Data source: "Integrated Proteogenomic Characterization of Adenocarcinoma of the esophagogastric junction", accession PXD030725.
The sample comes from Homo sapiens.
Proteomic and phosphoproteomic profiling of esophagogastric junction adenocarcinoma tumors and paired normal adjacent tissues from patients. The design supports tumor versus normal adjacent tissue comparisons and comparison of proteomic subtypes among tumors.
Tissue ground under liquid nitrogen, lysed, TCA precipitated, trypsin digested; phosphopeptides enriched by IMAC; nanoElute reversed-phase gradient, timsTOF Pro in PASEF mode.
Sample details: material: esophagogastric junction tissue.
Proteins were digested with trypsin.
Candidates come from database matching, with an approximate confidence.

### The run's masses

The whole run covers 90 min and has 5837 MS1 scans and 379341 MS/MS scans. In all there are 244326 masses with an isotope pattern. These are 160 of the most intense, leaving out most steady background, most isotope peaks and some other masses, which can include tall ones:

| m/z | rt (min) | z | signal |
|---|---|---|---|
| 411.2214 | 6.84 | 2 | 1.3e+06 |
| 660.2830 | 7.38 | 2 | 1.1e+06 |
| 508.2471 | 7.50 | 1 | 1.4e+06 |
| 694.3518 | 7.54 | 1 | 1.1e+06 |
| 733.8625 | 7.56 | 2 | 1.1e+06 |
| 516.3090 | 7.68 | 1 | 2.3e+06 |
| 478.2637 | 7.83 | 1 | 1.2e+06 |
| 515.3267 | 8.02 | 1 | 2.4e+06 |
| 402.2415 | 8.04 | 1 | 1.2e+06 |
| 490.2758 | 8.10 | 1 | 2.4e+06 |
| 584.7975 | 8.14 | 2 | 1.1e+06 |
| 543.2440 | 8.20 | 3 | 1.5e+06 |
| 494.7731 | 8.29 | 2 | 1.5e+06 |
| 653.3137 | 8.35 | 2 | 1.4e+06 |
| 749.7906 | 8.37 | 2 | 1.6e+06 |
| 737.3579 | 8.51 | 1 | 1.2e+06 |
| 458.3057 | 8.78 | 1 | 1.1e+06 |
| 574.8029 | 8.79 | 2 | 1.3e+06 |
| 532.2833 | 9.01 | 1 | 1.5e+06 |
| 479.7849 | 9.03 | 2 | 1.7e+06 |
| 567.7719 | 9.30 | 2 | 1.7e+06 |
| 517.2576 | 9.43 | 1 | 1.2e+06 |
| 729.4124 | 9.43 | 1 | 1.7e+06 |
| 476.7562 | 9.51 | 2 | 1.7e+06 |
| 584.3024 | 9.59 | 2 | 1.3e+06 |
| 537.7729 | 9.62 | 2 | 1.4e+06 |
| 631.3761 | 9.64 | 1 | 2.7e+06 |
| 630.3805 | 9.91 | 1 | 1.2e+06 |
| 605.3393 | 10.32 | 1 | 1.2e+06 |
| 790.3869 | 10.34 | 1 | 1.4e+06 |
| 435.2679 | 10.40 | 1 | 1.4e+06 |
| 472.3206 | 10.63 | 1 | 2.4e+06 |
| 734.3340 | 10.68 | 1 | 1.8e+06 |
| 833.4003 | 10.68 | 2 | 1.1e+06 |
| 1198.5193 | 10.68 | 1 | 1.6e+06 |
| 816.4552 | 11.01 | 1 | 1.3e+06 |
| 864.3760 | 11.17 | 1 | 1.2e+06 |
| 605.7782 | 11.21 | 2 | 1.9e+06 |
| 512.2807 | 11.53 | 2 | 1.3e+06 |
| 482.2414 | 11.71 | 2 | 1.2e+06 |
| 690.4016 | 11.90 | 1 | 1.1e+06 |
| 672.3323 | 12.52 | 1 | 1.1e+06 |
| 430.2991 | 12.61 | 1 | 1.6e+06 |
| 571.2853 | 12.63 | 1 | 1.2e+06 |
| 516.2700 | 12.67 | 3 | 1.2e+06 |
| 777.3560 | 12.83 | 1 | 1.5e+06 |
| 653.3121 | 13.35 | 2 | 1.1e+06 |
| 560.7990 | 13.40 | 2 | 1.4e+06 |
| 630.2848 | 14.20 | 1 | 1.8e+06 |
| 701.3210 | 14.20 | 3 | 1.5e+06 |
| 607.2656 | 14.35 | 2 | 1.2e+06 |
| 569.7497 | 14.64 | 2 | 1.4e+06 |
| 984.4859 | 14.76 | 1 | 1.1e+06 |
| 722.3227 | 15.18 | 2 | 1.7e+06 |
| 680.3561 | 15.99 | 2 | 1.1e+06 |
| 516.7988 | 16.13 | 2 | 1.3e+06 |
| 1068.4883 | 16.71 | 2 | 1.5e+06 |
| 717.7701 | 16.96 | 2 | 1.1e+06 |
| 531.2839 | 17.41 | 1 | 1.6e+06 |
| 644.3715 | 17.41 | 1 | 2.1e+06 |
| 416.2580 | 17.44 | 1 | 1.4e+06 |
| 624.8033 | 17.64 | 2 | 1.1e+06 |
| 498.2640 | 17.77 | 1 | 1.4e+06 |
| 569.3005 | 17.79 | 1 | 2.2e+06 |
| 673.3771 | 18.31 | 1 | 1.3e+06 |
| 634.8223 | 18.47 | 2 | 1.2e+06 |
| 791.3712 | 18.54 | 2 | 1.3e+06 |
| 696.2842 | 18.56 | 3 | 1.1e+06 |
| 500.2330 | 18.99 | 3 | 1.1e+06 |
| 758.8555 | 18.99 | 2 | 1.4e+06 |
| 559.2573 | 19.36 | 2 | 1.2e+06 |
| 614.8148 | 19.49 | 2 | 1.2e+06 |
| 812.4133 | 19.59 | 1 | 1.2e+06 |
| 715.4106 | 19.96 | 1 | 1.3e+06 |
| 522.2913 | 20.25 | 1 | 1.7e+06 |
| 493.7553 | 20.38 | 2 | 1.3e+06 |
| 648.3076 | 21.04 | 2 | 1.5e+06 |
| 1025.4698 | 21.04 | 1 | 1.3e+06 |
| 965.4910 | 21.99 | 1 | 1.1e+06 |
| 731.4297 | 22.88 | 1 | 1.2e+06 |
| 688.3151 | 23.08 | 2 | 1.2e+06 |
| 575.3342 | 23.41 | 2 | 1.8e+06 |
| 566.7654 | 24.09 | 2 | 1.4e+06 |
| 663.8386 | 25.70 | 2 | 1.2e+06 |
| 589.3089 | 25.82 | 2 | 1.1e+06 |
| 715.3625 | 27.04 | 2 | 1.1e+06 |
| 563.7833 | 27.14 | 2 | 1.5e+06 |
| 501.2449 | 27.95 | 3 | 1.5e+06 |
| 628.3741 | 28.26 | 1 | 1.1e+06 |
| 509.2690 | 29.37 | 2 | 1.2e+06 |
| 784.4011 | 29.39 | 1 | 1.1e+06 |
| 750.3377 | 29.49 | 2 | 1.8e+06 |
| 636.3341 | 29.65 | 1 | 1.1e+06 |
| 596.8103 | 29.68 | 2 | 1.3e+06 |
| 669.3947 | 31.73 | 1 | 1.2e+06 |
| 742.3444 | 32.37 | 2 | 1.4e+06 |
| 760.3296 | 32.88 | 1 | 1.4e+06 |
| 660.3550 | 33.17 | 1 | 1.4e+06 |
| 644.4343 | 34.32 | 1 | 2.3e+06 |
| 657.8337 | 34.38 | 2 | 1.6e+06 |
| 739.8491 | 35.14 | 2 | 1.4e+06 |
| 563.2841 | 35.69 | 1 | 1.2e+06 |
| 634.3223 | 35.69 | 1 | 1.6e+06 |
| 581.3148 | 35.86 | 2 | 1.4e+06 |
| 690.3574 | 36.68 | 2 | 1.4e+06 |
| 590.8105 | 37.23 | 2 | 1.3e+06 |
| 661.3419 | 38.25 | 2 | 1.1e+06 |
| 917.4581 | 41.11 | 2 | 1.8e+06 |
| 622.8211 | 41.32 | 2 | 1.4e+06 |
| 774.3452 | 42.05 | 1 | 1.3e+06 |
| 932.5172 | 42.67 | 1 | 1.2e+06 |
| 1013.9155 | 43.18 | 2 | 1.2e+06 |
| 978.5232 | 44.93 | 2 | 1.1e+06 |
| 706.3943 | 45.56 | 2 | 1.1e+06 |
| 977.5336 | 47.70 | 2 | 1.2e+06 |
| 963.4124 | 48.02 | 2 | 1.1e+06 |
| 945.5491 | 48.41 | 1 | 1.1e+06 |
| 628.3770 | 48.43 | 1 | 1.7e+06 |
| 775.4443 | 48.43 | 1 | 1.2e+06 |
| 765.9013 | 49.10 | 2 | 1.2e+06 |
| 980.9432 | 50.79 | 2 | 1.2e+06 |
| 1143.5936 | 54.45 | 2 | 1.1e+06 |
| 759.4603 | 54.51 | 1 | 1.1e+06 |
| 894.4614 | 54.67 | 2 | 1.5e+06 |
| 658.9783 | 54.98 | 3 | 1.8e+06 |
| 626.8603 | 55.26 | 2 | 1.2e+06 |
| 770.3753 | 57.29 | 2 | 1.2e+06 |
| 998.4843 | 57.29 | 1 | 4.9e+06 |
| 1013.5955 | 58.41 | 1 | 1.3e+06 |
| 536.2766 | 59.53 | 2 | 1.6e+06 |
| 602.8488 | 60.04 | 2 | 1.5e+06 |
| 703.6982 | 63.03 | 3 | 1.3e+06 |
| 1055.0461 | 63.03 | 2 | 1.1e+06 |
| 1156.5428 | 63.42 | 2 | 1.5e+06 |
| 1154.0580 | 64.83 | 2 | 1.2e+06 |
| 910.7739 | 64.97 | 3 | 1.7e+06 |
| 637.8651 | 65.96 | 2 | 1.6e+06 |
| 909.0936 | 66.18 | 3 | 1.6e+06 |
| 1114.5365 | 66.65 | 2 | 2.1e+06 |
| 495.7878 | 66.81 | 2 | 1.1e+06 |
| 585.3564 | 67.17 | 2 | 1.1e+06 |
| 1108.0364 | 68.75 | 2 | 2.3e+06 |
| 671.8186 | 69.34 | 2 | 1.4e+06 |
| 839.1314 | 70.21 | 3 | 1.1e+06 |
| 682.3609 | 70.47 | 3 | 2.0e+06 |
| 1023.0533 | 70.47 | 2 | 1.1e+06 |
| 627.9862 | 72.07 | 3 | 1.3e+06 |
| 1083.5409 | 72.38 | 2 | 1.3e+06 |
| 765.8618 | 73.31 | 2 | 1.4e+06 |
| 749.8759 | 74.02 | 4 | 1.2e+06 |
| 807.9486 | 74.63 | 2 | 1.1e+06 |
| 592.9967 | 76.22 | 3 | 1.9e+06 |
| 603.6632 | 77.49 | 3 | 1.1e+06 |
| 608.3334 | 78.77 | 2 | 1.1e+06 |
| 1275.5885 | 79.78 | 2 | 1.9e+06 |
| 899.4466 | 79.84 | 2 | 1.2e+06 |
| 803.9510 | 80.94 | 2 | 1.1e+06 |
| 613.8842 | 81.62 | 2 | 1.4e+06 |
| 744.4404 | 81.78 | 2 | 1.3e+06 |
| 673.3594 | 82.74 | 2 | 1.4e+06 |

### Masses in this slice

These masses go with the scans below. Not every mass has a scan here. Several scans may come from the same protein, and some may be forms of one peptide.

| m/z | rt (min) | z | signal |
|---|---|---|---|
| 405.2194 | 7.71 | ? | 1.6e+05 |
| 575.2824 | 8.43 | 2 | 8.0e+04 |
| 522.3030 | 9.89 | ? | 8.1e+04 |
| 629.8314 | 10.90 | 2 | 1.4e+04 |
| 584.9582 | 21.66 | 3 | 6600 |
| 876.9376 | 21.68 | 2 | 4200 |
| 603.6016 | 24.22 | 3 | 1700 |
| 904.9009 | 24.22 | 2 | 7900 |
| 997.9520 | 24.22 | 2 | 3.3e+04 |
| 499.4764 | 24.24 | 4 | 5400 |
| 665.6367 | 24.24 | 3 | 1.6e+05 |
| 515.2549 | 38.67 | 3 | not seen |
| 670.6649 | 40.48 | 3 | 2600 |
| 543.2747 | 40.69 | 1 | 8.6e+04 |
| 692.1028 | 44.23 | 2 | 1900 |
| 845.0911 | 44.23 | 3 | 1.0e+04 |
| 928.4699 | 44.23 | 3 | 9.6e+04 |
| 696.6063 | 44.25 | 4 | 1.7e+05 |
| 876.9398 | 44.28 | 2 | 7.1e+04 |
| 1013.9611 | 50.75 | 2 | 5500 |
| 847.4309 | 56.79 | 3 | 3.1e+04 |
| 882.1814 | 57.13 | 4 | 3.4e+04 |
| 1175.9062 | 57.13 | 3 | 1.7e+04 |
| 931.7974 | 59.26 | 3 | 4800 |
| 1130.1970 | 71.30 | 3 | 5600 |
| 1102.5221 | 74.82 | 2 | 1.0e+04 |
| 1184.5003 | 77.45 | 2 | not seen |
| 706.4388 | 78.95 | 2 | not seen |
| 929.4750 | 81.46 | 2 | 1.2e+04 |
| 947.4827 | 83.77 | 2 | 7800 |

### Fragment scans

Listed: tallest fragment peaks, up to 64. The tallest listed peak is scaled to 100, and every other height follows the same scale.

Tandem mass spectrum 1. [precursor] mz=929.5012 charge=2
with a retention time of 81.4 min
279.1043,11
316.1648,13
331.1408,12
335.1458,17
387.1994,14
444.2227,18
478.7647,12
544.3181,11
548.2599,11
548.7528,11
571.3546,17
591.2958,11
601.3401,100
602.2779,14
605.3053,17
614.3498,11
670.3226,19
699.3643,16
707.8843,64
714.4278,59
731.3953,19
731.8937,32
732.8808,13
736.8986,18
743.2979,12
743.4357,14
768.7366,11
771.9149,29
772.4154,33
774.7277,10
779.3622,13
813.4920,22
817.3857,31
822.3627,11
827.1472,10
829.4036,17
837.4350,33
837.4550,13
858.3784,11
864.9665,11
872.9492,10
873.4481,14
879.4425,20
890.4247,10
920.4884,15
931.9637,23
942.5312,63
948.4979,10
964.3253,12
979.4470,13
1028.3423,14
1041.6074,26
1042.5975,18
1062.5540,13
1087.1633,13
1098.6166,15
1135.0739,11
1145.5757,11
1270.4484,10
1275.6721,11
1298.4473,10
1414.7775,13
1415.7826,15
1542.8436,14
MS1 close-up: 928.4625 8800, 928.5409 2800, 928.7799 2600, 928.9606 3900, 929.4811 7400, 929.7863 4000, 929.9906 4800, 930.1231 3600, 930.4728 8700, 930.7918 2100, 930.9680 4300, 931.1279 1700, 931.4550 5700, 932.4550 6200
Putative IDs: {"LAMAGPEFVEVIGGLGAAR": "firm, 99%"}
Protein: Mitochondrial inner membrane m-AAA protease component paraplegin (SPG7, Q9UQ90)
Annotation: y6+ 544.32 | y7+ 601.34 | y8+ 714.43 | y9+ 813.49 | y10+ 942.53 | y11+ 1041.61 | y14+ 1414.78 | y14++ 707.88 | y16+ 1542.84 | y16++ 771.91 | y17++ 837.44 | y18++ 872.95 | b3+ 316.16 | b4+ 387.20 | b5+ 444.22 | b7+ 670.32 | b8+ 817.39 | y14-NH3++ 699.36 | prec-H2O++ 920.49 | internal-AMAG 331.14 | internal-PEFVE 602.28 | y16++ isotope 772.42 | y18++ isotope 873.45 | y14+ isotope 1415.78

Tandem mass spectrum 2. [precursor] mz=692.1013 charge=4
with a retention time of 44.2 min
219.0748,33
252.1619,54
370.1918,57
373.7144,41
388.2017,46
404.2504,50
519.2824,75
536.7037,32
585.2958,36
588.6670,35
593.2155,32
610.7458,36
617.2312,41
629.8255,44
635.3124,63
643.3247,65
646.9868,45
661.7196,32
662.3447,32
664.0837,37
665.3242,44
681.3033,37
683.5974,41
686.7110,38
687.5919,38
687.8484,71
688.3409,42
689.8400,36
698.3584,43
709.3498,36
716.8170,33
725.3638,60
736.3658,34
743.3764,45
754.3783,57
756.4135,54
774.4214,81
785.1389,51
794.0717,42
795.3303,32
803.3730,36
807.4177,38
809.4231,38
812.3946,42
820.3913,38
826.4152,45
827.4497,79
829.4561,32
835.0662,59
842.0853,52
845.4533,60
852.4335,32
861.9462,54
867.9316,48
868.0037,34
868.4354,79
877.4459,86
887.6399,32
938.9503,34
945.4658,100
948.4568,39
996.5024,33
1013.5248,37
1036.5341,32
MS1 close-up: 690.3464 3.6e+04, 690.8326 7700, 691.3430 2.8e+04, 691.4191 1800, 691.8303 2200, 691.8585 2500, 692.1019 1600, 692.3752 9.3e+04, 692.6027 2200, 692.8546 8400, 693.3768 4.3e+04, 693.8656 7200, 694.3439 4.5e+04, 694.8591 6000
Putative IDs: {"LHHVS(-18.01)SLAWLDEHTLVTTSHDASVK": "speculative, 10%", "LHHVSS(-18.01)LAWLDEHTLVTTSHDASVK": "speculative, 10%", "LHHVSSLAWLD(-18.01)EHTLVTTSHDASVK": "speculative, 5%"}
Protein: WD repeat-containing protein 1 (WDR1, O75083), if the peptide is right
Annotation (top candidate): y4+ 404.25 | y5+ 519.28 | y7+ 743.38 | y9+ 945.47 | y12++ 629.83 | y13++ 698.36 | y15++ 820.39 | y17+++ 646.99 | b3+ 388.20 | b6+ 643.32 | b7+ 756.41 | b8+ 827.45 | b9+ 1013.52 | b13++ 754.38 | y7-H2O+ 725.36 | y8-H2O+ 826.42 | y13-NH3++ 689.84 | y16-H2O++ 867.93 | y16-NH3++ 868.44 | y18-H2O++ 996.50 | b3-H2O+ 370.19 | b15-H2O++ 852.43 | prec-H2O++++ 687.59 | prec-NH3++++ 687.85

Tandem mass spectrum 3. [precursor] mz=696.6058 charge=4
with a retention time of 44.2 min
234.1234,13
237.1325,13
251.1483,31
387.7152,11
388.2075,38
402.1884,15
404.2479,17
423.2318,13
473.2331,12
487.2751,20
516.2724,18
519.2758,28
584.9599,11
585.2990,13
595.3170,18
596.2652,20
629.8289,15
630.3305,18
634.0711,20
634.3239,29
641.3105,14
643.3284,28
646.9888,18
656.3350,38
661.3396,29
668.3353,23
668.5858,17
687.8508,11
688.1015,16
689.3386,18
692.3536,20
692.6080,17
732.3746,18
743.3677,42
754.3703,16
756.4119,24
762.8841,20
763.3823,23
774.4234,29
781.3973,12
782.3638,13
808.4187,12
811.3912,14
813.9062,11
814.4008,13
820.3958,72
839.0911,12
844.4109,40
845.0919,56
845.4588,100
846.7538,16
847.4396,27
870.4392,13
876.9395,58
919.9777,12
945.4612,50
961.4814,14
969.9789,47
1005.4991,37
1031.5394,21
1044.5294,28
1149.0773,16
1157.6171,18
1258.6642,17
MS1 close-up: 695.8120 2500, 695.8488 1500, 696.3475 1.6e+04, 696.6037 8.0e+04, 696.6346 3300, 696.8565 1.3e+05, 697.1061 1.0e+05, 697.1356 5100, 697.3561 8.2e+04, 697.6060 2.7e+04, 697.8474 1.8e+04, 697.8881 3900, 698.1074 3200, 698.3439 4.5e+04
Putative IDs: {"LHHVSSLAWLDEHTLVTTSHDASVK": "firm, 99%"}
Protein: WD repeat-containing protein 1 (WDR1, O75083)
Annotation: y4+ 404.25 | y5+ 519.28 | y6+ 656.34 | y7+ 743.37 | y8+ 844.41 | y9+ 945.46 | y9++ 473.23 | y10+ 1044.53 | y11+ 1157.62 | y12+ 1258.66 | y12++ 629.83 | y14++ 762.88 | y15++ 820.40 | y16++ 876.94 | y16+++ 584.96 | y17++ 969.98 | y17+++ 646.99 | y18++ 1005.50 | y21++ 1149.08 | y23+++ 845.09 | y23++++ 634.07 | y24++++ 668.34 | b2+ 251.15 | b3+ 388.21 | b4+ 487.28 | b6+ 661.34 | b7+ 774.42 | b7++ 387.72 | b8+ 845.46 | b8++ 423.23 | b9+ 1031.54 | b9++ 516.27 | b11++ 630.33 | b13++ 763.38 | b14++ 813.91 | b15++ 870.44 | b16++ 919.98 | b23+++ 846.75 | y15-H2O++ 811.39 | b6-H2O+ 643.33 | b7-H2O+ 756.41 | b13-H2O++ 754.37 | prec-NH3++++ 692.35 | internal-HV 237.13 | y16+++ isotope 585.30 | y23++++ isotope 634.32 | y24++++ isotope 668.59 | prec-NH3++++ isotope 692.61 | b14++ isotope 814.40

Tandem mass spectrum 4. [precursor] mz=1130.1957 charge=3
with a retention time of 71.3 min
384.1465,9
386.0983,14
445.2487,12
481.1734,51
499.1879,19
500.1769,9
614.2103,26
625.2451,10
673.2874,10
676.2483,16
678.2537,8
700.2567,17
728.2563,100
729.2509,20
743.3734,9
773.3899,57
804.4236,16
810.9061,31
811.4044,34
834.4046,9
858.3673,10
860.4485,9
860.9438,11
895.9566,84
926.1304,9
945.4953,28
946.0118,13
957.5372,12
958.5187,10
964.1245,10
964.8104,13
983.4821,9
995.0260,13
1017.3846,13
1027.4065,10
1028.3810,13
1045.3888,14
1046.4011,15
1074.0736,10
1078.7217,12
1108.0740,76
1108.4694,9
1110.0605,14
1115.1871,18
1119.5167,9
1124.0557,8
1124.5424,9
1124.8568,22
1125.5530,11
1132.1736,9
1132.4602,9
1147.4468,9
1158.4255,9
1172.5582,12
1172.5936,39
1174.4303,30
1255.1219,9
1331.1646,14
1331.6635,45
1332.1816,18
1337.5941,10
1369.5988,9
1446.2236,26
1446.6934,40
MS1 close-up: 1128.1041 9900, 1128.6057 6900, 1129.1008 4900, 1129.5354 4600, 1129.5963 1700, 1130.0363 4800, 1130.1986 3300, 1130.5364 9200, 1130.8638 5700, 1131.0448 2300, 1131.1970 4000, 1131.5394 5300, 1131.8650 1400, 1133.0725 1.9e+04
Putative IDs: {"C(+47.98)FSIDNPGYEPEVVAVHPGGDTVAIGGVDGNVR": "tentative, 40%"}
Protein: WD repeat-containing protein 1 (WDR1, O75083), if the peptide is right
Annotation: y4+ 445.25 | y8+ 773.39 | y17++ 810.91 | y18++ 860.45 | y19++ 895.96 | y20++ 945.50 | y21++ 995.03 | y23++ 1108.07 | y24++ 1172.59 | y27++ 1331.16 | b3+ 386.10 | b4+ 499.19 | b5+ 614.21 | b6+ 728.26 | b9+ 1045.39 | b10+ 1174.43 | b4-H2O+ 481.17 | a6+ 700.26 | y17++ isotope 811.40 | y18++ isotope 860.94 | b9+ isotope 1046.40

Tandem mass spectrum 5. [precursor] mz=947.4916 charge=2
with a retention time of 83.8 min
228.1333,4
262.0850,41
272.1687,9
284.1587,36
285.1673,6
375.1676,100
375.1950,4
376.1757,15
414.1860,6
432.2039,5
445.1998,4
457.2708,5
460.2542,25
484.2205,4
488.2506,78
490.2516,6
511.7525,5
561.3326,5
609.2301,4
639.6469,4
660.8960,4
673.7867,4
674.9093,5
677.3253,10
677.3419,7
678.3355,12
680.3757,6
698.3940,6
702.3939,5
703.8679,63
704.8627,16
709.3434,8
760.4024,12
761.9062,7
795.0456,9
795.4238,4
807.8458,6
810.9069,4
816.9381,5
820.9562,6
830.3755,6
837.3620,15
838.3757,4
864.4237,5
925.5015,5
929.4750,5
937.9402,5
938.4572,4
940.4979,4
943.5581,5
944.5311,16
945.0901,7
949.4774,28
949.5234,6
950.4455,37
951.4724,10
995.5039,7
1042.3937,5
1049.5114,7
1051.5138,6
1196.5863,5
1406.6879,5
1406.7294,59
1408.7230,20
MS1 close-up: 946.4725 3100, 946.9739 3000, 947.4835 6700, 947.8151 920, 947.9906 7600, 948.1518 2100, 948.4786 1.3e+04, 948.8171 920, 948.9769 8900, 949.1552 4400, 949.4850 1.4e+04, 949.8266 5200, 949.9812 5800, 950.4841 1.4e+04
Putative IDs: {"TC(+57.02)LIPLFVLC(+57.02)NYQPR": "firm, 99%"}
Protein: Equilibrative nucleoside transporter 3 (SLC29A3, Q9BZD2)
Annotation: y2+ 272.17 | y5+ 677.34 | y6+ 837.36 | y7+ 950.45 | y8+ 1049.51 | y9+ 1196.59 | y11+ 1406.73 | y11++ 703.87 | y12++ 760.40 | y13++ 816.94 | b2+ 262.09 | b3+ 375.17 | b4+ 488.25 | b6+ 698.39 | b8+ 944.53 | b6-H2O+ 680.38 | a4+ 460.25

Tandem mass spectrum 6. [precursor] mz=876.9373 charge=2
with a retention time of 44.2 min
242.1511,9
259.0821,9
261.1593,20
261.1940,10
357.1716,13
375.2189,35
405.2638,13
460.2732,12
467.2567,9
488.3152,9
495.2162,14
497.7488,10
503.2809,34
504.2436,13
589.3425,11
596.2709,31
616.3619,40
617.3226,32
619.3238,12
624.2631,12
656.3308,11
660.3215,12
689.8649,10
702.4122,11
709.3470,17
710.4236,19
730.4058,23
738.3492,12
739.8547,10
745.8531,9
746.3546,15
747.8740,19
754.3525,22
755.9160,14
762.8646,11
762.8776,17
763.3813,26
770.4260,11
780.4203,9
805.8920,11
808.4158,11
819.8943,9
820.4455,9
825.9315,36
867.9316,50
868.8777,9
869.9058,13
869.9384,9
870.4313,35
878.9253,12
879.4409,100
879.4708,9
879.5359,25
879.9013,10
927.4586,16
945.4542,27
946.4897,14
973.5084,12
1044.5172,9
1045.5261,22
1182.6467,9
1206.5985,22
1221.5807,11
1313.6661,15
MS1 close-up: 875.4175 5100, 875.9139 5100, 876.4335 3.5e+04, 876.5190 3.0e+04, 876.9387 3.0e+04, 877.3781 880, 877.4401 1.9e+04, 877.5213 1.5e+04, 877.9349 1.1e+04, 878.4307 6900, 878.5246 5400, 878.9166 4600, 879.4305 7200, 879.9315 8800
Compared with scan 3, the neutral mass is about 1030.53 Da lighter. Recurring here: that scan's y6+, y9+, y10+ and y14++.
Putative IDs: {"LDEHTLVTTSHDASVK": "good, 85%"}
Protein: WD repeat-containing protein 1 (WDR1, O75083)
Annotation: y6+ 656.33 | y9+ 945.45 | y10+ 1044.52 | y14++ 762.88 | b4+ 495.22 | b5+ 596.27 | b6+ 709.35 | b7+ 808.42 | b14++ 754.35 | y9-H2O+ 927.46 | a7+ 780.42 | prec-H2O++ 867.93 | y14++ isotope 763.38

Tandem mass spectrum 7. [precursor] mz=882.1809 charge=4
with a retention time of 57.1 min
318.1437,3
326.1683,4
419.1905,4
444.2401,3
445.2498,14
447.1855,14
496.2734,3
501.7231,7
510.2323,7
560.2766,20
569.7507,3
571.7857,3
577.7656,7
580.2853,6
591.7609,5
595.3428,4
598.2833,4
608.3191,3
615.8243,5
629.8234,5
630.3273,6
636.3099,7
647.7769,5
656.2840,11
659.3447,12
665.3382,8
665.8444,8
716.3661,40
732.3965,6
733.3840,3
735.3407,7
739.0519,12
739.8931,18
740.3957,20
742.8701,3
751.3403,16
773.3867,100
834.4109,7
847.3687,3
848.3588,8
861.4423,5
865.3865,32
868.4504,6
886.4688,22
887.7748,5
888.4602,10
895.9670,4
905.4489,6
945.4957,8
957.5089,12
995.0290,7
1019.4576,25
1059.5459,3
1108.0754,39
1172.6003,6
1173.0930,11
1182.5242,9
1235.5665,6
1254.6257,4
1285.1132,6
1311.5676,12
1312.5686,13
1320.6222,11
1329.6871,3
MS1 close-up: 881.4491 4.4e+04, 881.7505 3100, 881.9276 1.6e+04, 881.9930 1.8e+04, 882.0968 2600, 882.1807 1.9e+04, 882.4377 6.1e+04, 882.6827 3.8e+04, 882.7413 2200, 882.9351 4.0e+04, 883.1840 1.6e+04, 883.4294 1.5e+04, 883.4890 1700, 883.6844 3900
Putative IDs: {"KC(+57.02)FSIDNPGYEPEVVAVHPGGDTVAIGGVDGNVR": "firm, 99%"}
Protein: WD repeat-containing protein 1 (WDR1, O75083)
Annotation: y4+ 445.25 | y5+ 560.28 | y6+ 659.34 | y7+ 716.37 | y8+ 773.39 | y9+ 886.47 | y10+ 957.51 | y14+ 1329.69 | y14++ 665.34 | y19++ 895.97 | y20++ 945.50 | y21++ 995.03 | y22++ 1059.55 | y23++ 1108.08 | y23+++ 739.05 | y24++ 1172.60 | y27+++ 887.77 | b5+ 636.31 | b6+ 751.34 | b7+ 865.39 | b9+ 1019.46 | b9++ 510.23 | b10+ 1182.52 | b10++ 591.76 | b11+ 1311.57 | b11++ 656.28 | b23++ 1235.57 | b24++ 1285.11 | b25++ 1320.62 | y9-H2O+ 868.45 | y13-H2O+ 1254.63 | b7-H2O+ 847.37 | b7-NH3+ 848.36 | b9-NH3++ 501.72 | b11-NH3++ 647.78 | a5+ 608.32 | internal-PGY 318.14 | internal-PEV 326.17 | internal-PGYE 447.19 | internal-PEVVA 496.27 | internal-PEVVAV 595.34 | y14++ isotope 665.84 | y24++ isotope 1173.09 | b11+ isotope 1312.57

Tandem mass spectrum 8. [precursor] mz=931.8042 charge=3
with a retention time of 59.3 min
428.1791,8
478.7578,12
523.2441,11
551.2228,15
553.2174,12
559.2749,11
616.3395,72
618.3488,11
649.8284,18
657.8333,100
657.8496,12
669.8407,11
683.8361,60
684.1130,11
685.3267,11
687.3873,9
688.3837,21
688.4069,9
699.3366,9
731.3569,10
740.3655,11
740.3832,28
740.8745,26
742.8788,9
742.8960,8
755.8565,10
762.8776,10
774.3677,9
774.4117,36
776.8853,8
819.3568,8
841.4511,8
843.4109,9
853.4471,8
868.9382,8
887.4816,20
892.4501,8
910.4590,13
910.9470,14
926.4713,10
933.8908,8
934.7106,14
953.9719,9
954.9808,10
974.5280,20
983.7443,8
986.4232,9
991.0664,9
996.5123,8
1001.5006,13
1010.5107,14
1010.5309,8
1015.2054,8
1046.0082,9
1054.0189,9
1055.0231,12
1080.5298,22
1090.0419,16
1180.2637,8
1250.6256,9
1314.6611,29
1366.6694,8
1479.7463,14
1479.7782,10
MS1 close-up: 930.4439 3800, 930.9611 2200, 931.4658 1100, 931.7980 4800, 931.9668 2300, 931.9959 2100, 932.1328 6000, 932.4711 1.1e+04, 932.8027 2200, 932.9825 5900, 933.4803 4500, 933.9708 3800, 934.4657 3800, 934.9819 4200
Putative IDs: {"PVLAAHVFSGEEELPQDSLSAPSVASR": "good, 90%"}
Protein: Equilibrative nucleoside transporter 3 (SLC29A3, Q9BZD2)
Annotation: y6+ 616.34 | y7+ 687.39 | y8+ 774.41 | y9+ 887.48 | y10+ 974.53 | y13+ 1314.66 | y13++ 657.83 | y16++ 843.41 | b7+ 688.41 | b13+ 1366.67 | b13++ 683.84 | b14+ 1479.75 | b14++ 740.38 | b17++ 910.46 | b18++ 953.97 | b19++ 1010.51 | b20++ 1054.02 | y10-H2O++ 478.76 | b19-H2O++ 1001.50 | b21-H2O++ 1080.53 | internal-PQDS 428.18

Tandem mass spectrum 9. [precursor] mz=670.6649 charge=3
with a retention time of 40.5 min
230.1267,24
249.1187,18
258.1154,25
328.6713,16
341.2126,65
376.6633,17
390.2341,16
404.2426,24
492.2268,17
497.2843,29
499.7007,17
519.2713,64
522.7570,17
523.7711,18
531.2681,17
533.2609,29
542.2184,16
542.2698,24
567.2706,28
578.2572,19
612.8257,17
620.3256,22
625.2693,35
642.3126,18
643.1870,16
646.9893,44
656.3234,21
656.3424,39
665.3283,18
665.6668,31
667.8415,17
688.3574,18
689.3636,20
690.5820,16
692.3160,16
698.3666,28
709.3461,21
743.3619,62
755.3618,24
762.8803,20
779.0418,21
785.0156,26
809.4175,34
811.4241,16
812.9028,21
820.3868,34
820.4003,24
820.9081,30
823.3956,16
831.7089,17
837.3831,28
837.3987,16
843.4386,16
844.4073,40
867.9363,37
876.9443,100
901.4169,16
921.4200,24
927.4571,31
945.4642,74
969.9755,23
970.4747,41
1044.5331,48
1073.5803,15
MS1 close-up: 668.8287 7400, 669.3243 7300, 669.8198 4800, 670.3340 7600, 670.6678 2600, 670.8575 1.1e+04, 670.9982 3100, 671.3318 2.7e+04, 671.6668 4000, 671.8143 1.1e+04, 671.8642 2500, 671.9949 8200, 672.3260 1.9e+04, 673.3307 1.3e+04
Relative to scan 6, this peptide measures about 257.11 Da heavier. The peaks in common include that scan's y6+, y9+, y10+ and y14++.
Putative IDs: {"AWLDEHTLVTTSHDASVK": "firm, 99%"}
Protein: WD repeat-containing protein 1 (WDR1, O75083)
Annotation: y4+ 404.24 | y5+ 519.27 | y6+ 656.34 | y6++ 328.67 | y7+ 743.36 | y8+ 844.41 | y9+ 945.46 | y10+ 1044.53 | y13++ 698.37 | y14++ 762.88 | y15++ 820.40 | y16++ 876.94 | y17++ 969.98 | y17+++ 646.99 | y9-H2O+ 927.46 | y13-H2O++ 689.36 | y16-H2O++ 867.94 | a2+ 230.13 | y15++ isotope 820.91 | y17++ isotope 970.47

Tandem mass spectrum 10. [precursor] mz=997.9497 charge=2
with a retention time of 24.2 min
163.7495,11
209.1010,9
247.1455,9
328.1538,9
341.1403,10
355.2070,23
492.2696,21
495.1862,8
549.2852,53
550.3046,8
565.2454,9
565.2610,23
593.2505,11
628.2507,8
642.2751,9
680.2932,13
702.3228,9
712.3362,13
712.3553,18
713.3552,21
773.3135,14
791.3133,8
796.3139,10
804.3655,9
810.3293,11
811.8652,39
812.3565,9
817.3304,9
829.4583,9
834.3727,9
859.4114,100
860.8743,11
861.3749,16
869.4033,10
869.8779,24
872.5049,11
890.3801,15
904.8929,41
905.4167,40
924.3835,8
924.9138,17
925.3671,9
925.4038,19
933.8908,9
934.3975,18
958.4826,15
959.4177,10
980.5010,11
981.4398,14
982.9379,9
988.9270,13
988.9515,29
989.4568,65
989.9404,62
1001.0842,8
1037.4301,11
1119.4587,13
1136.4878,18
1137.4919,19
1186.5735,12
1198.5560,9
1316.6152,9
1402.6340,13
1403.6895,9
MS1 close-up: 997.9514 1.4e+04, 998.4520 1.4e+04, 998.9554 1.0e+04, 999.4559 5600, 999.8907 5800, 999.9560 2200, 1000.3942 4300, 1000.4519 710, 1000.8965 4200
Putative IDs: {"SVADGYSENNVFYGHHAK": "firm, 99%"}
Protein: WD repeat-containing protein 1 (WDR1, O75083)
Annotation: y3+ 355.21 | y4+ 492.27 | y5+ 549.29 | y6+ 712.36 | y7+ 859.41 | y8+ 958.48 | y10+ 1186.57 | y12+ 1402.63 | y14++ 811.87 | y16++ 904.89 | b6+ 593.25 | b7+ 680.29 | b10+ 1037.43 | b11+ 1136.49 | b17++ 924.91 | y15-NH3++ 860.87 | b8-H2O+ 791.31 | b11-NH3+ 1119.46 | a6+ 565.26 | prec-H2O++ 988.95 | prec-NH3++ 989.46 | internal-HA 209.10 | y15-NH3++ isotope 861.37 | b11+ isotope 1137.49

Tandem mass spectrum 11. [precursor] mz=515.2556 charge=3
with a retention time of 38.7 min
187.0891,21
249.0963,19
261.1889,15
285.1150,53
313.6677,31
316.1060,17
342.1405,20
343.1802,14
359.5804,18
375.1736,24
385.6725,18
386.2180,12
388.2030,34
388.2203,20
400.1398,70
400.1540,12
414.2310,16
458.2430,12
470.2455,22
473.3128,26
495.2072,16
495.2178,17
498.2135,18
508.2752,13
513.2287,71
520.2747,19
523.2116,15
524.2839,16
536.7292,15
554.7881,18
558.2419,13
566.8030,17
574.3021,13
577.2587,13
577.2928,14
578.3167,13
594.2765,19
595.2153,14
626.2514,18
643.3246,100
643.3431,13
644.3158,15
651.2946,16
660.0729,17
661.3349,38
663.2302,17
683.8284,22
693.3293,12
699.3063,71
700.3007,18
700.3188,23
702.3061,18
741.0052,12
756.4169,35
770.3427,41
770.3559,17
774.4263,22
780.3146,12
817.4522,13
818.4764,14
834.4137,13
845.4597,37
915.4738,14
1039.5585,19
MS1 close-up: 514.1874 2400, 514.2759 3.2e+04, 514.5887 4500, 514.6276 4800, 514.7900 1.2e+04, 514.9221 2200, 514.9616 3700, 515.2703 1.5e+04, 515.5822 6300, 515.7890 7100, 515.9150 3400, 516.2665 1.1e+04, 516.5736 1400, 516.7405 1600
Relative to scan 3, the neutral mass is about 1239.65 Da lighter. Recurring here: scan 3's b3+, b6+, b7+ and b8+. Moved by the same mass, divided by the ion's charge: scan 3's y18++ to 385.67 (y6++ here).
Putative IDs: {"LHHVSSLAWLDEH": "firm, 99%"}
Protein: WD repeat-containing protein 1 (WDR1, O75083)
Annotation: y2+ 285.12 | y3+ 400.14 | y4+ 513.23 | y5+ 699.31 | y6+ 770.34 | y6++ 385.67 | b3+ 388.20 | b5+ 574.30 | b6+ 661.33 | b7+ 774.43 | b8+ 845.46 | y4-H2O+ 495.22 | b6-H2O+ 643.32 | b7-H2O+ 756.42 | b8-H2O++ 414.23

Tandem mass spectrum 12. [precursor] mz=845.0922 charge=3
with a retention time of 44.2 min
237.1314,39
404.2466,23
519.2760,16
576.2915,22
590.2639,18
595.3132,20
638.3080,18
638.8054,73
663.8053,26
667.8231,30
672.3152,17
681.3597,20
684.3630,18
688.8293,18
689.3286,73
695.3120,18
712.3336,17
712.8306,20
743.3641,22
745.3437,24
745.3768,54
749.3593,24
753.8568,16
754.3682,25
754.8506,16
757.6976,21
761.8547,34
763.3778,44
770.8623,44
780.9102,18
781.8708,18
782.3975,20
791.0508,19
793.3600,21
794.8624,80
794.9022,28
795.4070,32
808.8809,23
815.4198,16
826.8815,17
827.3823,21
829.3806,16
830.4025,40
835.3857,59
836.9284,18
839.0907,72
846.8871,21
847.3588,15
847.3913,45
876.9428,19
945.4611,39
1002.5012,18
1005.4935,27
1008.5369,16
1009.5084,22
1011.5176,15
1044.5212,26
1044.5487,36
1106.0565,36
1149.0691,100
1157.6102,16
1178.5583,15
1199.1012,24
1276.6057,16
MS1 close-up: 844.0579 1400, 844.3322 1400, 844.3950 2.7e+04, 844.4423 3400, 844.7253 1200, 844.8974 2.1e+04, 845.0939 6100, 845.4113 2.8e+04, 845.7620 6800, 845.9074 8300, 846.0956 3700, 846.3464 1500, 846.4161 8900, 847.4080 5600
Compared with scan 3, the neutral mass is about 250.14 Da lighter. The two peak together, so the shorter may have broken off the longer in the ion source. Shared peaks include that scan's y5+, y7+, y9+, y10+, y11+, y16++, y18++ and y21++. Moved by the same mass, divided by the ion's charge: scan 3's b4+ to 237.13 (b2+ here), b8+ to 595.31 (b6+ here), b13++ to 638.31 (b11++ here), b14++ to 688.83 (b12++ here), b15++ to 745.38 (b13++ here).
Putative IDs: {"HVSSLAWLDEHTLVTTSHDASVK": "firm, 99%"}
Protein: WD repeat-containing protein 1 (WDR1, O75083)
Annotation: y4+ 404.25 | y5+ 519.28 | y7+ 743.36 | y9+ 945.46 | y10+ 1044.52 | y11+ 1157.61 | y16++ 876.94 | y18++ 1005.49 | y21++ 1149.07 | b2+ 237.13 | b6+ 595.31 | b9+ 1009.51 | b11++ 638.31 | b12++ 688.83 | b13++ 745.38 | b14++ 794.90 | y8-NH3+ 827.38 | y14-NH3++ 754.37 | b7-H2O+ 763.38 | prec-H2O+++ 839.09 | b14++ isotope 795.41

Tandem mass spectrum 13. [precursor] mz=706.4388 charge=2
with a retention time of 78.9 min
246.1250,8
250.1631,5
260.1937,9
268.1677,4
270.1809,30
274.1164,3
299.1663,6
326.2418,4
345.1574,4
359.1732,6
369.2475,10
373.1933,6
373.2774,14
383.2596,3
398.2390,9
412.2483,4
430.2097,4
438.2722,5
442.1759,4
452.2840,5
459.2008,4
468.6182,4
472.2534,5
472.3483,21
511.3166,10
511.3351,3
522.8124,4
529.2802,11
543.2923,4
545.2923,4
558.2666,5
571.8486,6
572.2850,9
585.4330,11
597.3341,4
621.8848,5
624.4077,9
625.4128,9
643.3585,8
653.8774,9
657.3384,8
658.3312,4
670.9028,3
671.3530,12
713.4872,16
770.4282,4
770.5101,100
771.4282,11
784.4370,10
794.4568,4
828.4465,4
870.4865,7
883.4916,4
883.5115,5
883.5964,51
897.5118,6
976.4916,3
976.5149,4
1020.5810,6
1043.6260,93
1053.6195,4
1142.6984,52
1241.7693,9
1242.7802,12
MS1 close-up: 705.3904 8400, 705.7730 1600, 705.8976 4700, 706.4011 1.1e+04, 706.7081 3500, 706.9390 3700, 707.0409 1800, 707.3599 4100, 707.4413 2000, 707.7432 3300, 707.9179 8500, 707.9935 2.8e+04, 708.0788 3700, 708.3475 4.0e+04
Putative IDs: {"AVVVC(+57.02)IGQIVLLK": "firm, 99%"}
Protein: WD repeat-containing protein 1 (WDR1, O75083)
Annotation: y2+ 260.19 | y3+ 373.28 | y4+ 472.35 | y5+ 585.43 | y6+ 713.49 | y7+ 770.51 | y8+ 883.60 | y9+ 1043.63 | y10+ 1142.70 | y10++ 571.85 | y11+ 1241.77 | b3+ 270.18 | b4+ 369.25 | b5+ 529.28 | internal-IVL 326.24 | internal-VVC(+57.02) 359.17 | internal-GQIV 398.24 | internal-VC(+57.02)IG 430.21 | internal-C(+57.02)IGQ 459.20 | y11+ isotope 1242.78

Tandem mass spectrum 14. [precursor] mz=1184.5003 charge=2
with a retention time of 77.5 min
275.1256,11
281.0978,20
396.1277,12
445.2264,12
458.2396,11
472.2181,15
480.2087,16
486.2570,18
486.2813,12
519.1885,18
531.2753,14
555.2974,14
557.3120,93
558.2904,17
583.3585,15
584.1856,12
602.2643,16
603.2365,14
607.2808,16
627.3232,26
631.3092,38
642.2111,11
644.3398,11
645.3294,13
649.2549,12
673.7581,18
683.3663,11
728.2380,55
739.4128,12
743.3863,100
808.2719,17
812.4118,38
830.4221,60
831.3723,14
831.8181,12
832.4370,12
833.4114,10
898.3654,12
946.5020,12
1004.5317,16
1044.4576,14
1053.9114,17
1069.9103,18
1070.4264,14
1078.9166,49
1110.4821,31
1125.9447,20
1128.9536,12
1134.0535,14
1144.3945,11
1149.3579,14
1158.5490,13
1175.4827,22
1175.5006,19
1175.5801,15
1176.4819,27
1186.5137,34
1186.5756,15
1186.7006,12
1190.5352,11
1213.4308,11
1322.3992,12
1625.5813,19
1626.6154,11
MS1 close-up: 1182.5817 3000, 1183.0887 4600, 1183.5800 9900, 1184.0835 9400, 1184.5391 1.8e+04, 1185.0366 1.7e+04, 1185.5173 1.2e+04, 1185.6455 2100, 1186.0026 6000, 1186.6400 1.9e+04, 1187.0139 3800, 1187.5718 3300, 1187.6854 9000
Putative IDs: {"IVC(+57.02)LAWSPDNEHFASGGMDMM": "good, 90%"}
Protein: WD repeat-containing protein 1 (WDR1, O75083)
Annotation: y2+ 281.10 | y3+ 396.13 | y5+ 584.19 | y7+ 728.24 | y15+ 1625.58 | b4+ 486.28 | b5+ 557.31 | b6+ 743.39 | b7+ 830.42 | b19++ 1044.46 | y19-NH3++ 1069.91 | b7-H2O+ 812.41 | prec-H2O++ 1175.48 | internal-LAWS 458.24

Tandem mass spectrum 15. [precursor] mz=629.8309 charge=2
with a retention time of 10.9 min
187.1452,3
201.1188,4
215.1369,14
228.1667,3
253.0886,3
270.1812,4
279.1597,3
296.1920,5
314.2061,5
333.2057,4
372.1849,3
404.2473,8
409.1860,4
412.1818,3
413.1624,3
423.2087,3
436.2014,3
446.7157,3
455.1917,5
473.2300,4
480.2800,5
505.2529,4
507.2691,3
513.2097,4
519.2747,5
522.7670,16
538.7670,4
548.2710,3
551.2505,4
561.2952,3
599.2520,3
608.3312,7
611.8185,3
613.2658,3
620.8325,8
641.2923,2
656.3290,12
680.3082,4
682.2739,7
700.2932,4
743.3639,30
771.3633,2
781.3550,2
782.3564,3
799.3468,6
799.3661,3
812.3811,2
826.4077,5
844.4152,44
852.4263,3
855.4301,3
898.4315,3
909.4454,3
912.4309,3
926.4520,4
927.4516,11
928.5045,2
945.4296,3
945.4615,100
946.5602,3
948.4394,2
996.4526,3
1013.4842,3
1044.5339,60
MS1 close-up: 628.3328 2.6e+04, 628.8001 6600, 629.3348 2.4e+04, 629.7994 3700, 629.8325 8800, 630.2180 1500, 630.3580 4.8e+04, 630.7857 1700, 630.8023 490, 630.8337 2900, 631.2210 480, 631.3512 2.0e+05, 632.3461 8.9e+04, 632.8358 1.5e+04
Against scan 6, the neutral mass is about 494.21 Da lighter. The peaks in common include scan 6's y6+, y9+ and y10+. Shifted by that mass: scan 6's b6+ to 215.14 (b2+ here), b7+ to 314.21 (b3+ here).
Putative IDs: {"TLVTTSHDASVK": "firm, 99%"}
Protein: WD repeat-containing protein 1 (WDR1, O75083)
Annotation: y3+ 333.21 | y4+ 404.25 | y5+ 519.27 | y6+ 656.33 | y7+ 743.36 | y7++ 372.18 | y8+ 844.42 | y9+ 945.46 | y9++ 473.23 | y10+ 1044.53 | y10++ 522.77 | b2+ 215.14 | b3+ 314.21 | b9+ 926.45 | b10+ 1013.48 | y8-H2O+ 826.41 | y9-H2O+ 927.45 | b3-H2O+ 296.19 | a2+ 187.15 | prec-H2O++ 620.83

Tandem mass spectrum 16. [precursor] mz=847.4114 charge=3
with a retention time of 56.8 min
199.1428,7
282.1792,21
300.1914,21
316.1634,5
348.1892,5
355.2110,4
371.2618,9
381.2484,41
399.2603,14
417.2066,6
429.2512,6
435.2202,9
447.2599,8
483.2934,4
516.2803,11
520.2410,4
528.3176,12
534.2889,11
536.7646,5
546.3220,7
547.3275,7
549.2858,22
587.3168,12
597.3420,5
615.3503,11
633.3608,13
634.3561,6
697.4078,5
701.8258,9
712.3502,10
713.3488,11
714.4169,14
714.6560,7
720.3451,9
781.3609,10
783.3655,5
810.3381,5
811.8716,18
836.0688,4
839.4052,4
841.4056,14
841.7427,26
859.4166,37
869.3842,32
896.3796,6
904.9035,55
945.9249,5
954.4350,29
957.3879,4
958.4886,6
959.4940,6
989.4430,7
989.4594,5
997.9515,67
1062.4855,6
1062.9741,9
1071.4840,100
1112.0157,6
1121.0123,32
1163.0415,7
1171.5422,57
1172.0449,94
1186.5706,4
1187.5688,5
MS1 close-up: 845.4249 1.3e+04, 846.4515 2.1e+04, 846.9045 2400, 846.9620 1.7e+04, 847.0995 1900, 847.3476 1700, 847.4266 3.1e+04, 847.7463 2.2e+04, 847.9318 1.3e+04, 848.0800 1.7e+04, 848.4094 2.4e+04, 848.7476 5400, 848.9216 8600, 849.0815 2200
Against scan 10, this peptide measures about 545.33 Da heavier. Recurring here: that scan's y3+, y5+, y6+, y7+, y8+, y10+, y14++ and y16++.
Putative IDs: {"VVTVFSVADGYSENNVFYGHHAK": "firm, 99%"}
Protein: WD repeat-containing protein 1 (WDR1, O75083)
Annotation: y3+ 355.21 | y5+ 549.29 | y6+ 712.35 | y7+ 859.42 | y8+ 958.49 | y9++ 536.76 | y10+ 1186.57 | y12++ 701.83 | y13++ 783.37 | y14++ 811.87 | y15++ 869.38 | y16++ 904.90 | y17++ 954.44 | y18++ 997.95 | y19++ 1071.48 | y20++ 1121.01 | y21++ 1171.54 | y21+++ 781.36 | b2+ 199.14 | b3+ 300.19 | b4+ 399.26 | b5+ 546.32 | b6+ 633.36 | y16-NH3++ 896.38 | y17-NH3++ 945.92 | y18-NH3++ 989.44 | y19-H2O++ 1062.49 | y19-NH3++ 1062.97 | y20-H2O++ 1112.02 | y21-NH3++ 1163.04 | b3-H2O+ 282.18 | b4-H2O+ 381.25 | b5-H2O+ 528.32 | b6-H2O+ 615.35 | b7-H2O+ 714.42 | a4+ 371.26 | prec-H2O+++ 841.41 | prec-NH3+++ 841.74 | internal-TVF 348.19 | internal-TVFS 435.22 | internal-VTVF 447.26 | y8+ isotope 959.49 | y21++ isotope 1172.04 | y10+ isotope 1187.57

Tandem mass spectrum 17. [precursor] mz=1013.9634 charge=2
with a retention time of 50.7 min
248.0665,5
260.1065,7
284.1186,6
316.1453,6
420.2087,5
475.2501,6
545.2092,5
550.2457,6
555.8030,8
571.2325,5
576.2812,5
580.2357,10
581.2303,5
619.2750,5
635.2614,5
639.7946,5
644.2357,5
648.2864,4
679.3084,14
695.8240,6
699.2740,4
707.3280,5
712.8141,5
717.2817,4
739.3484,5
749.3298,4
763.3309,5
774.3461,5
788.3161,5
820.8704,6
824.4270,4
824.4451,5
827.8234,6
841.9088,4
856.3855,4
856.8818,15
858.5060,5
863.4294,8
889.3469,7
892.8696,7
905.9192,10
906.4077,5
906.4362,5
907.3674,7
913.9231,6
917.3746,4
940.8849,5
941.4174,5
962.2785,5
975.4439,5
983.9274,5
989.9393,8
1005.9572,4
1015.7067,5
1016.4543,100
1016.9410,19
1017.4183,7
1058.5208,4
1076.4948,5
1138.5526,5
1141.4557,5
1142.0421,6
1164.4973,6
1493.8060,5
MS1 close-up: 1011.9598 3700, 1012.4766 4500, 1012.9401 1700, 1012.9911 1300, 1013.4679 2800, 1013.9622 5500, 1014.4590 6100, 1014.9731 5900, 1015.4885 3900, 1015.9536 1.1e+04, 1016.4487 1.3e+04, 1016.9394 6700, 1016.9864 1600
Putative IDs: {"TDVAYSHDGAFLAVC(+57.02)DASK": "firm, 99%"}
Protein: WD repeat-containing protein 1 (WDR1, O75083)
Annotation: y4+ 420.21 | y5+ 580.24 | y6+ 679.31 | y8+ 863.43 | y11+ 1138.55 | y13++ 695.82 | y14++ 739.35 | y15++ 820.87 | y16++ 856.39 | y17++ 905.92 | b3+ 316.15 | b5+ 550.25 | b7+ 774.35 | b10+ 1017.42 | b11+ 1164.50 | b6-H2O+ 619.28

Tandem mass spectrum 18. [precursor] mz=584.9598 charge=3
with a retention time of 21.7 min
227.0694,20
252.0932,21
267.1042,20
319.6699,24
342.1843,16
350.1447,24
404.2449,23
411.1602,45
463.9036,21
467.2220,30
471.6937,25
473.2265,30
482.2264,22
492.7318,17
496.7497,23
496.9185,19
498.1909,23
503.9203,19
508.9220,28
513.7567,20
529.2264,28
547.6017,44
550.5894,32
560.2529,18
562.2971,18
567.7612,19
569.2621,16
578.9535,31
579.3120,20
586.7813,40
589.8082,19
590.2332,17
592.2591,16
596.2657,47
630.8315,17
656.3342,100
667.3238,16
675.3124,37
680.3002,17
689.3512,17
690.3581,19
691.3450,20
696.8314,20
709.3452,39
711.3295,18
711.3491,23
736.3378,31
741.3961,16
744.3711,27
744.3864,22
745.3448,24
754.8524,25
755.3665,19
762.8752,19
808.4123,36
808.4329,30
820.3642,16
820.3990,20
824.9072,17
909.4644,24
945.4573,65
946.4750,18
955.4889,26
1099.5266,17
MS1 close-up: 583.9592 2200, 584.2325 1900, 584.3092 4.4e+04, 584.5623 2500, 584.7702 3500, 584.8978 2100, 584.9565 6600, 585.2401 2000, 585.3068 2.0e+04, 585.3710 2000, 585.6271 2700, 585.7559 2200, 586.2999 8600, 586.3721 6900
The same neutral mass as scan 6, in a different charge state, but 23 min earlier. Recurring here: that scan's b5+, b6+, b7+, y6+, y9+ and y14++.
Putative IDs: {"LDEHTLVTTSHDASVK": "firm, 99%"}
Protein: WD repeat-containing protein 1 (WDR1, O75083)
Annotation: y4+ 404.24 | y6+ 656.33 | y9+ 945.46 | y9++ 473.23 | y11++ 579.31 | y14++ 762.88 | y14+++ 508.92 | y15++ 820.40 | b5+ 596.27 | b6+ 709.35 | b7+ 808.41 | b8+ 909.46 | b12++ 675.31 | y6-H2O++ 319.67 | y10-H2O++ 513.76 | y13-H2O++ 689.35 | b6-H2O+ 691.35 | b9-H2O++ 496.75 | b14-H2O++ 745.34 | prec-H2O+++ 578.95 | internal-SHDA 411.16

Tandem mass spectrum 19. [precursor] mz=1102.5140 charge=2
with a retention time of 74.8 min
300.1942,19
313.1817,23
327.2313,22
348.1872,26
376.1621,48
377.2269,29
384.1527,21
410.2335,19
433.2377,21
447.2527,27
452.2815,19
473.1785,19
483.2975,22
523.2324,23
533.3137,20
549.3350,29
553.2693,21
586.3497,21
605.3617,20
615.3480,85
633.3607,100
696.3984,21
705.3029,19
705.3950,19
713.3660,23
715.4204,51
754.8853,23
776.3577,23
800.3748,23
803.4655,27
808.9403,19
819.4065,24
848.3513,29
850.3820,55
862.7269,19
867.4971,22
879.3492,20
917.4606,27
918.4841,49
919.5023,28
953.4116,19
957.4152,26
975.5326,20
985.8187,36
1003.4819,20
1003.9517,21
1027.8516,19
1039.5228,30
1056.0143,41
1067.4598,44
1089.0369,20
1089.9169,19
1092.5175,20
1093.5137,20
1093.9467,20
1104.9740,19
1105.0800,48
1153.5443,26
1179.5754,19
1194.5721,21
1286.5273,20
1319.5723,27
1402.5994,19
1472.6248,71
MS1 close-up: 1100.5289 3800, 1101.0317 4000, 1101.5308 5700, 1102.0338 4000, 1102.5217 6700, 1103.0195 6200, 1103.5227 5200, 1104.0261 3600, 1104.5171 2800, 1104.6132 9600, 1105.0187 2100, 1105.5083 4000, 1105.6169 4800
Against scan 16, this peptide measures about 336.20 Da lighter. The peaks in common include scan 16's b3+ and b6+. Shifted by that mass: that scan's y10+ to 850.38 (y7+ here).
Putative IDs: {"VVTVFSVADGYSENNVFYGH": "good, 90%"}
Protein: WD repeat-containing protein 1 (WDR1, O75083)
Annotation: y3+ 376.16 | y4+ 523.23 | y7+ 850.38 | y11+ 1286.53 | y13+ 1472.62 | b3+ 300.19 | b6+ 633.36 | b8+ 803.47 | b9+ 918.48 | b10+ 975.53 | b6-H2O+ 615.35 | a6+ 605.36 | prec-H2O++ 1093.51

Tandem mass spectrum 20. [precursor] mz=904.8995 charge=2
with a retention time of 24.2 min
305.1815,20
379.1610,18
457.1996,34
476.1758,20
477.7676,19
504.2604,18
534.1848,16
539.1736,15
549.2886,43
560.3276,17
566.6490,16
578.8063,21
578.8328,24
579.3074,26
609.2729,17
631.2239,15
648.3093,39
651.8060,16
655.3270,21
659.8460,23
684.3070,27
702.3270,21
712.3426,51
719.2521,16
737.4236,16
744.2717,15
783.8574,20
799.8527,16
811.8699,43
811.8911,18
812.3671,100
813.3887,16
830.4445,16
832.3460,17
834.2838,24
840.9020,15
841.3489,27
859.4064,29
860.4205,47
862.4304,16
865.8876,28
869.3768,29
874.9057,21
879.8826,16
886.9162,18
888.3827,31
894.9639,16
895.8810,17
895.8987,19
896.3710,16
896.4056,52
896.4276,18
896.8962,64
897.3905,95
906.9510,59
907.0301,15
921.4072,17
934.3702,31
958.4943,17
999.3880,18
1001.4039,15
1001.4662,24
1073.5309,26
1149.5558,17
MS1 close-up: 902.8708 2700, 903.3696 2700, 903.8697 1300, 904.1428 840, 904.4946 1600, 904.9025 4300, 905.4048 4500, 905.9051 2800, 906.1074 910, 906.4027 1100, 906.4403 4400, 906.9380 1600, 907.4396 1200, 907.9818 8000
Relative to scan 10, the neutral mass is about 186.10 Da lighter. The two peak together, so the shorter may have broken off the longer in the ion source. The peaks in common include that scan's y5+, y6+, y7+, y8+ and y14++.
Putative IDs: {"ADGYSENNVFYGHHAK": "good, 85%"}
Protein: WD repeat-containing protein 1 (WDR1, O75083)
Annotation: y5+ 549.29 | y6+ 712.34 | y7+ 859.41 | y8+ 958.49 | y14++ 811.87 | y15++ 869.38 | b5-H2O+ 476.18 | b7-H2O+ 719.25 | b8-NH3+ 834.28 | prec-H2O++ 895.90 | prec-NH3++ 896.41 | internal-ENNV 457.20

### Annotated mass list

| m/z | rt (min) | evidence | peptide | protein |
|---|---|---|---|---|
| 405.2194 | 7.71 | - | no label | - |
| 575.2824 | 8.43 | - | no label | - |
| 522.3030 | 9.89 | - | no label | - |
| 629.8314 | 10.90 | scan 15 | TLVTTSHDASVK | WDR1 |
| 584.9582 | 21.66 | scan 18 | LDEHTLVTTSHDASVK | WDR1 |
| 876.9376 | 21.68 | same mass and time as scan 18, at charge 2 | LDEHTLVTTSHDASVK | WDR1 |
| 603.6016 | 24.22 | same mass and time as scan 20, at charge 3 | ADGYSENNVFYGHHAK | WDR1 |
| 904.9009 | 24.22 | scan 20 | ADGYSENNVFYGHHAK | WDR1 |
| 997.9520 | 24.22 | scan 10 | SVADGYSENNVFYGHHAK | WDR1 |
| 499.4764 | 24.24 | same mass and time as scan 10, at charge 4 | SVADGYSENNVFYGHHAK | WDR1 |
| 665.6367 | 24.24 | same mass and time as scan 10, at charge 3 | SVADGYSENNVFYGHHAK | WDR1 |
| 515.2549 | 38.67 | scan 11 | LHHVSSLAWLDEH | WDR1 |
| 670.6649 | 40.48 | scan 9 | AWLDEHTLVTTSHDASVK | WDR1 |
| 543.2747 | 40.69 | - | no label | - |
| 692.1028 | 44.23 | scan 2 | LHHVS(-18.01)SLAWLDEHTLVTTSHDASVK (only a guess) | WDR1, if the peptide is right |
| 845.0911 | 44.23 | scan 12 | HVSSLAWLDEHTLVTTSHDASVK | WDR1 |
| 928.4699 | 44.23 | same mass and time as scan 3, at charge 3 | LHHVSSLAWLDEHTLVTTSHDASVK | WDR1 |
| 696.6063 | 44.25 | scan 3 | LHHVSSLAWLDEHTLVTTSHDASVK | WDR1 |
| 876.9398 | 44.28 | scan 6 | LDEHTLVTTSHDASVK | WDR1 |
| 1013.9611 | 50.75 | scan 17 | TDVAYSHDGAFLAVC(+57.02)DASK | WDR1 |
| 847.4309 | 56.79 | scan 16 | VVTVFSVADGYSENNVFYGHHAK | WDR1 |
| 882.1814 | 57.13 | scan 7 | KC(+57.02)FSIDNPGYEPEVVAVHPGGDTVAIGGVDGNVR | WDR1 |
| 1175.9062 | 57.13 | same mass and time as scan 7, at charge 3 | KC(+57.02)FSIDNPGYEPEVVAVHPGGDTVAIGGVDGNVR | WDR1 |
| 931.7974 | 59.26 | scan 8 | PVLAAHVFSGEEELPQDSLSAPSVASR | SLC29A3 |
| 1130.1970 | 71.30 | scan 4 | C(+47.98)FSIDNPGYEPEVVAVHPGGDTVAIGGVDGNVR (only a guess) | WDR1, if the peptide is right |
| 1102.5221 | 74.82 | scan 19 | VVTVFSVADGYSENNVFYGH | WDR1 |
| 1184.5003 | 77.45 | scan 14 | IVC(+57.02)LAWSPDNEHFASGGMDMM | WDR1 |
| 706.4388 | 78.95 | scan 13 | AVVVC(+57.02)IGQIVLLK | WDR1 |
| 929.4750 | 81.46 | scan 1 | LAMAGPEFVEVIGGLGAAR | SPG7 |
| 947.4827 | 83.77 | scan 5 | TC(+57.02)LIPLFVLC(+57.02)NYQPR | SLC29A3 |

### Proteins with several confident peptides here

- Scans 3, 6, 7, 9, 10, 11, 12, 13, 14, 15, 16, 17, 18, 19 and 20: 14 peptides of WD repeat-containing protein 1 (WDR1, O75083). These scans cover residues 421-433, 437-470, 493-555 and 576-600 of its 606 residues. Scans 2 and 4 may belong here too.
- Scans 5 and 8: 2 peptides of Equilibrative nucleoside transporter 3 (SLC29A3, Q9BZD2). These scans cover residues 263-289 and 387-401 of its 475 residues.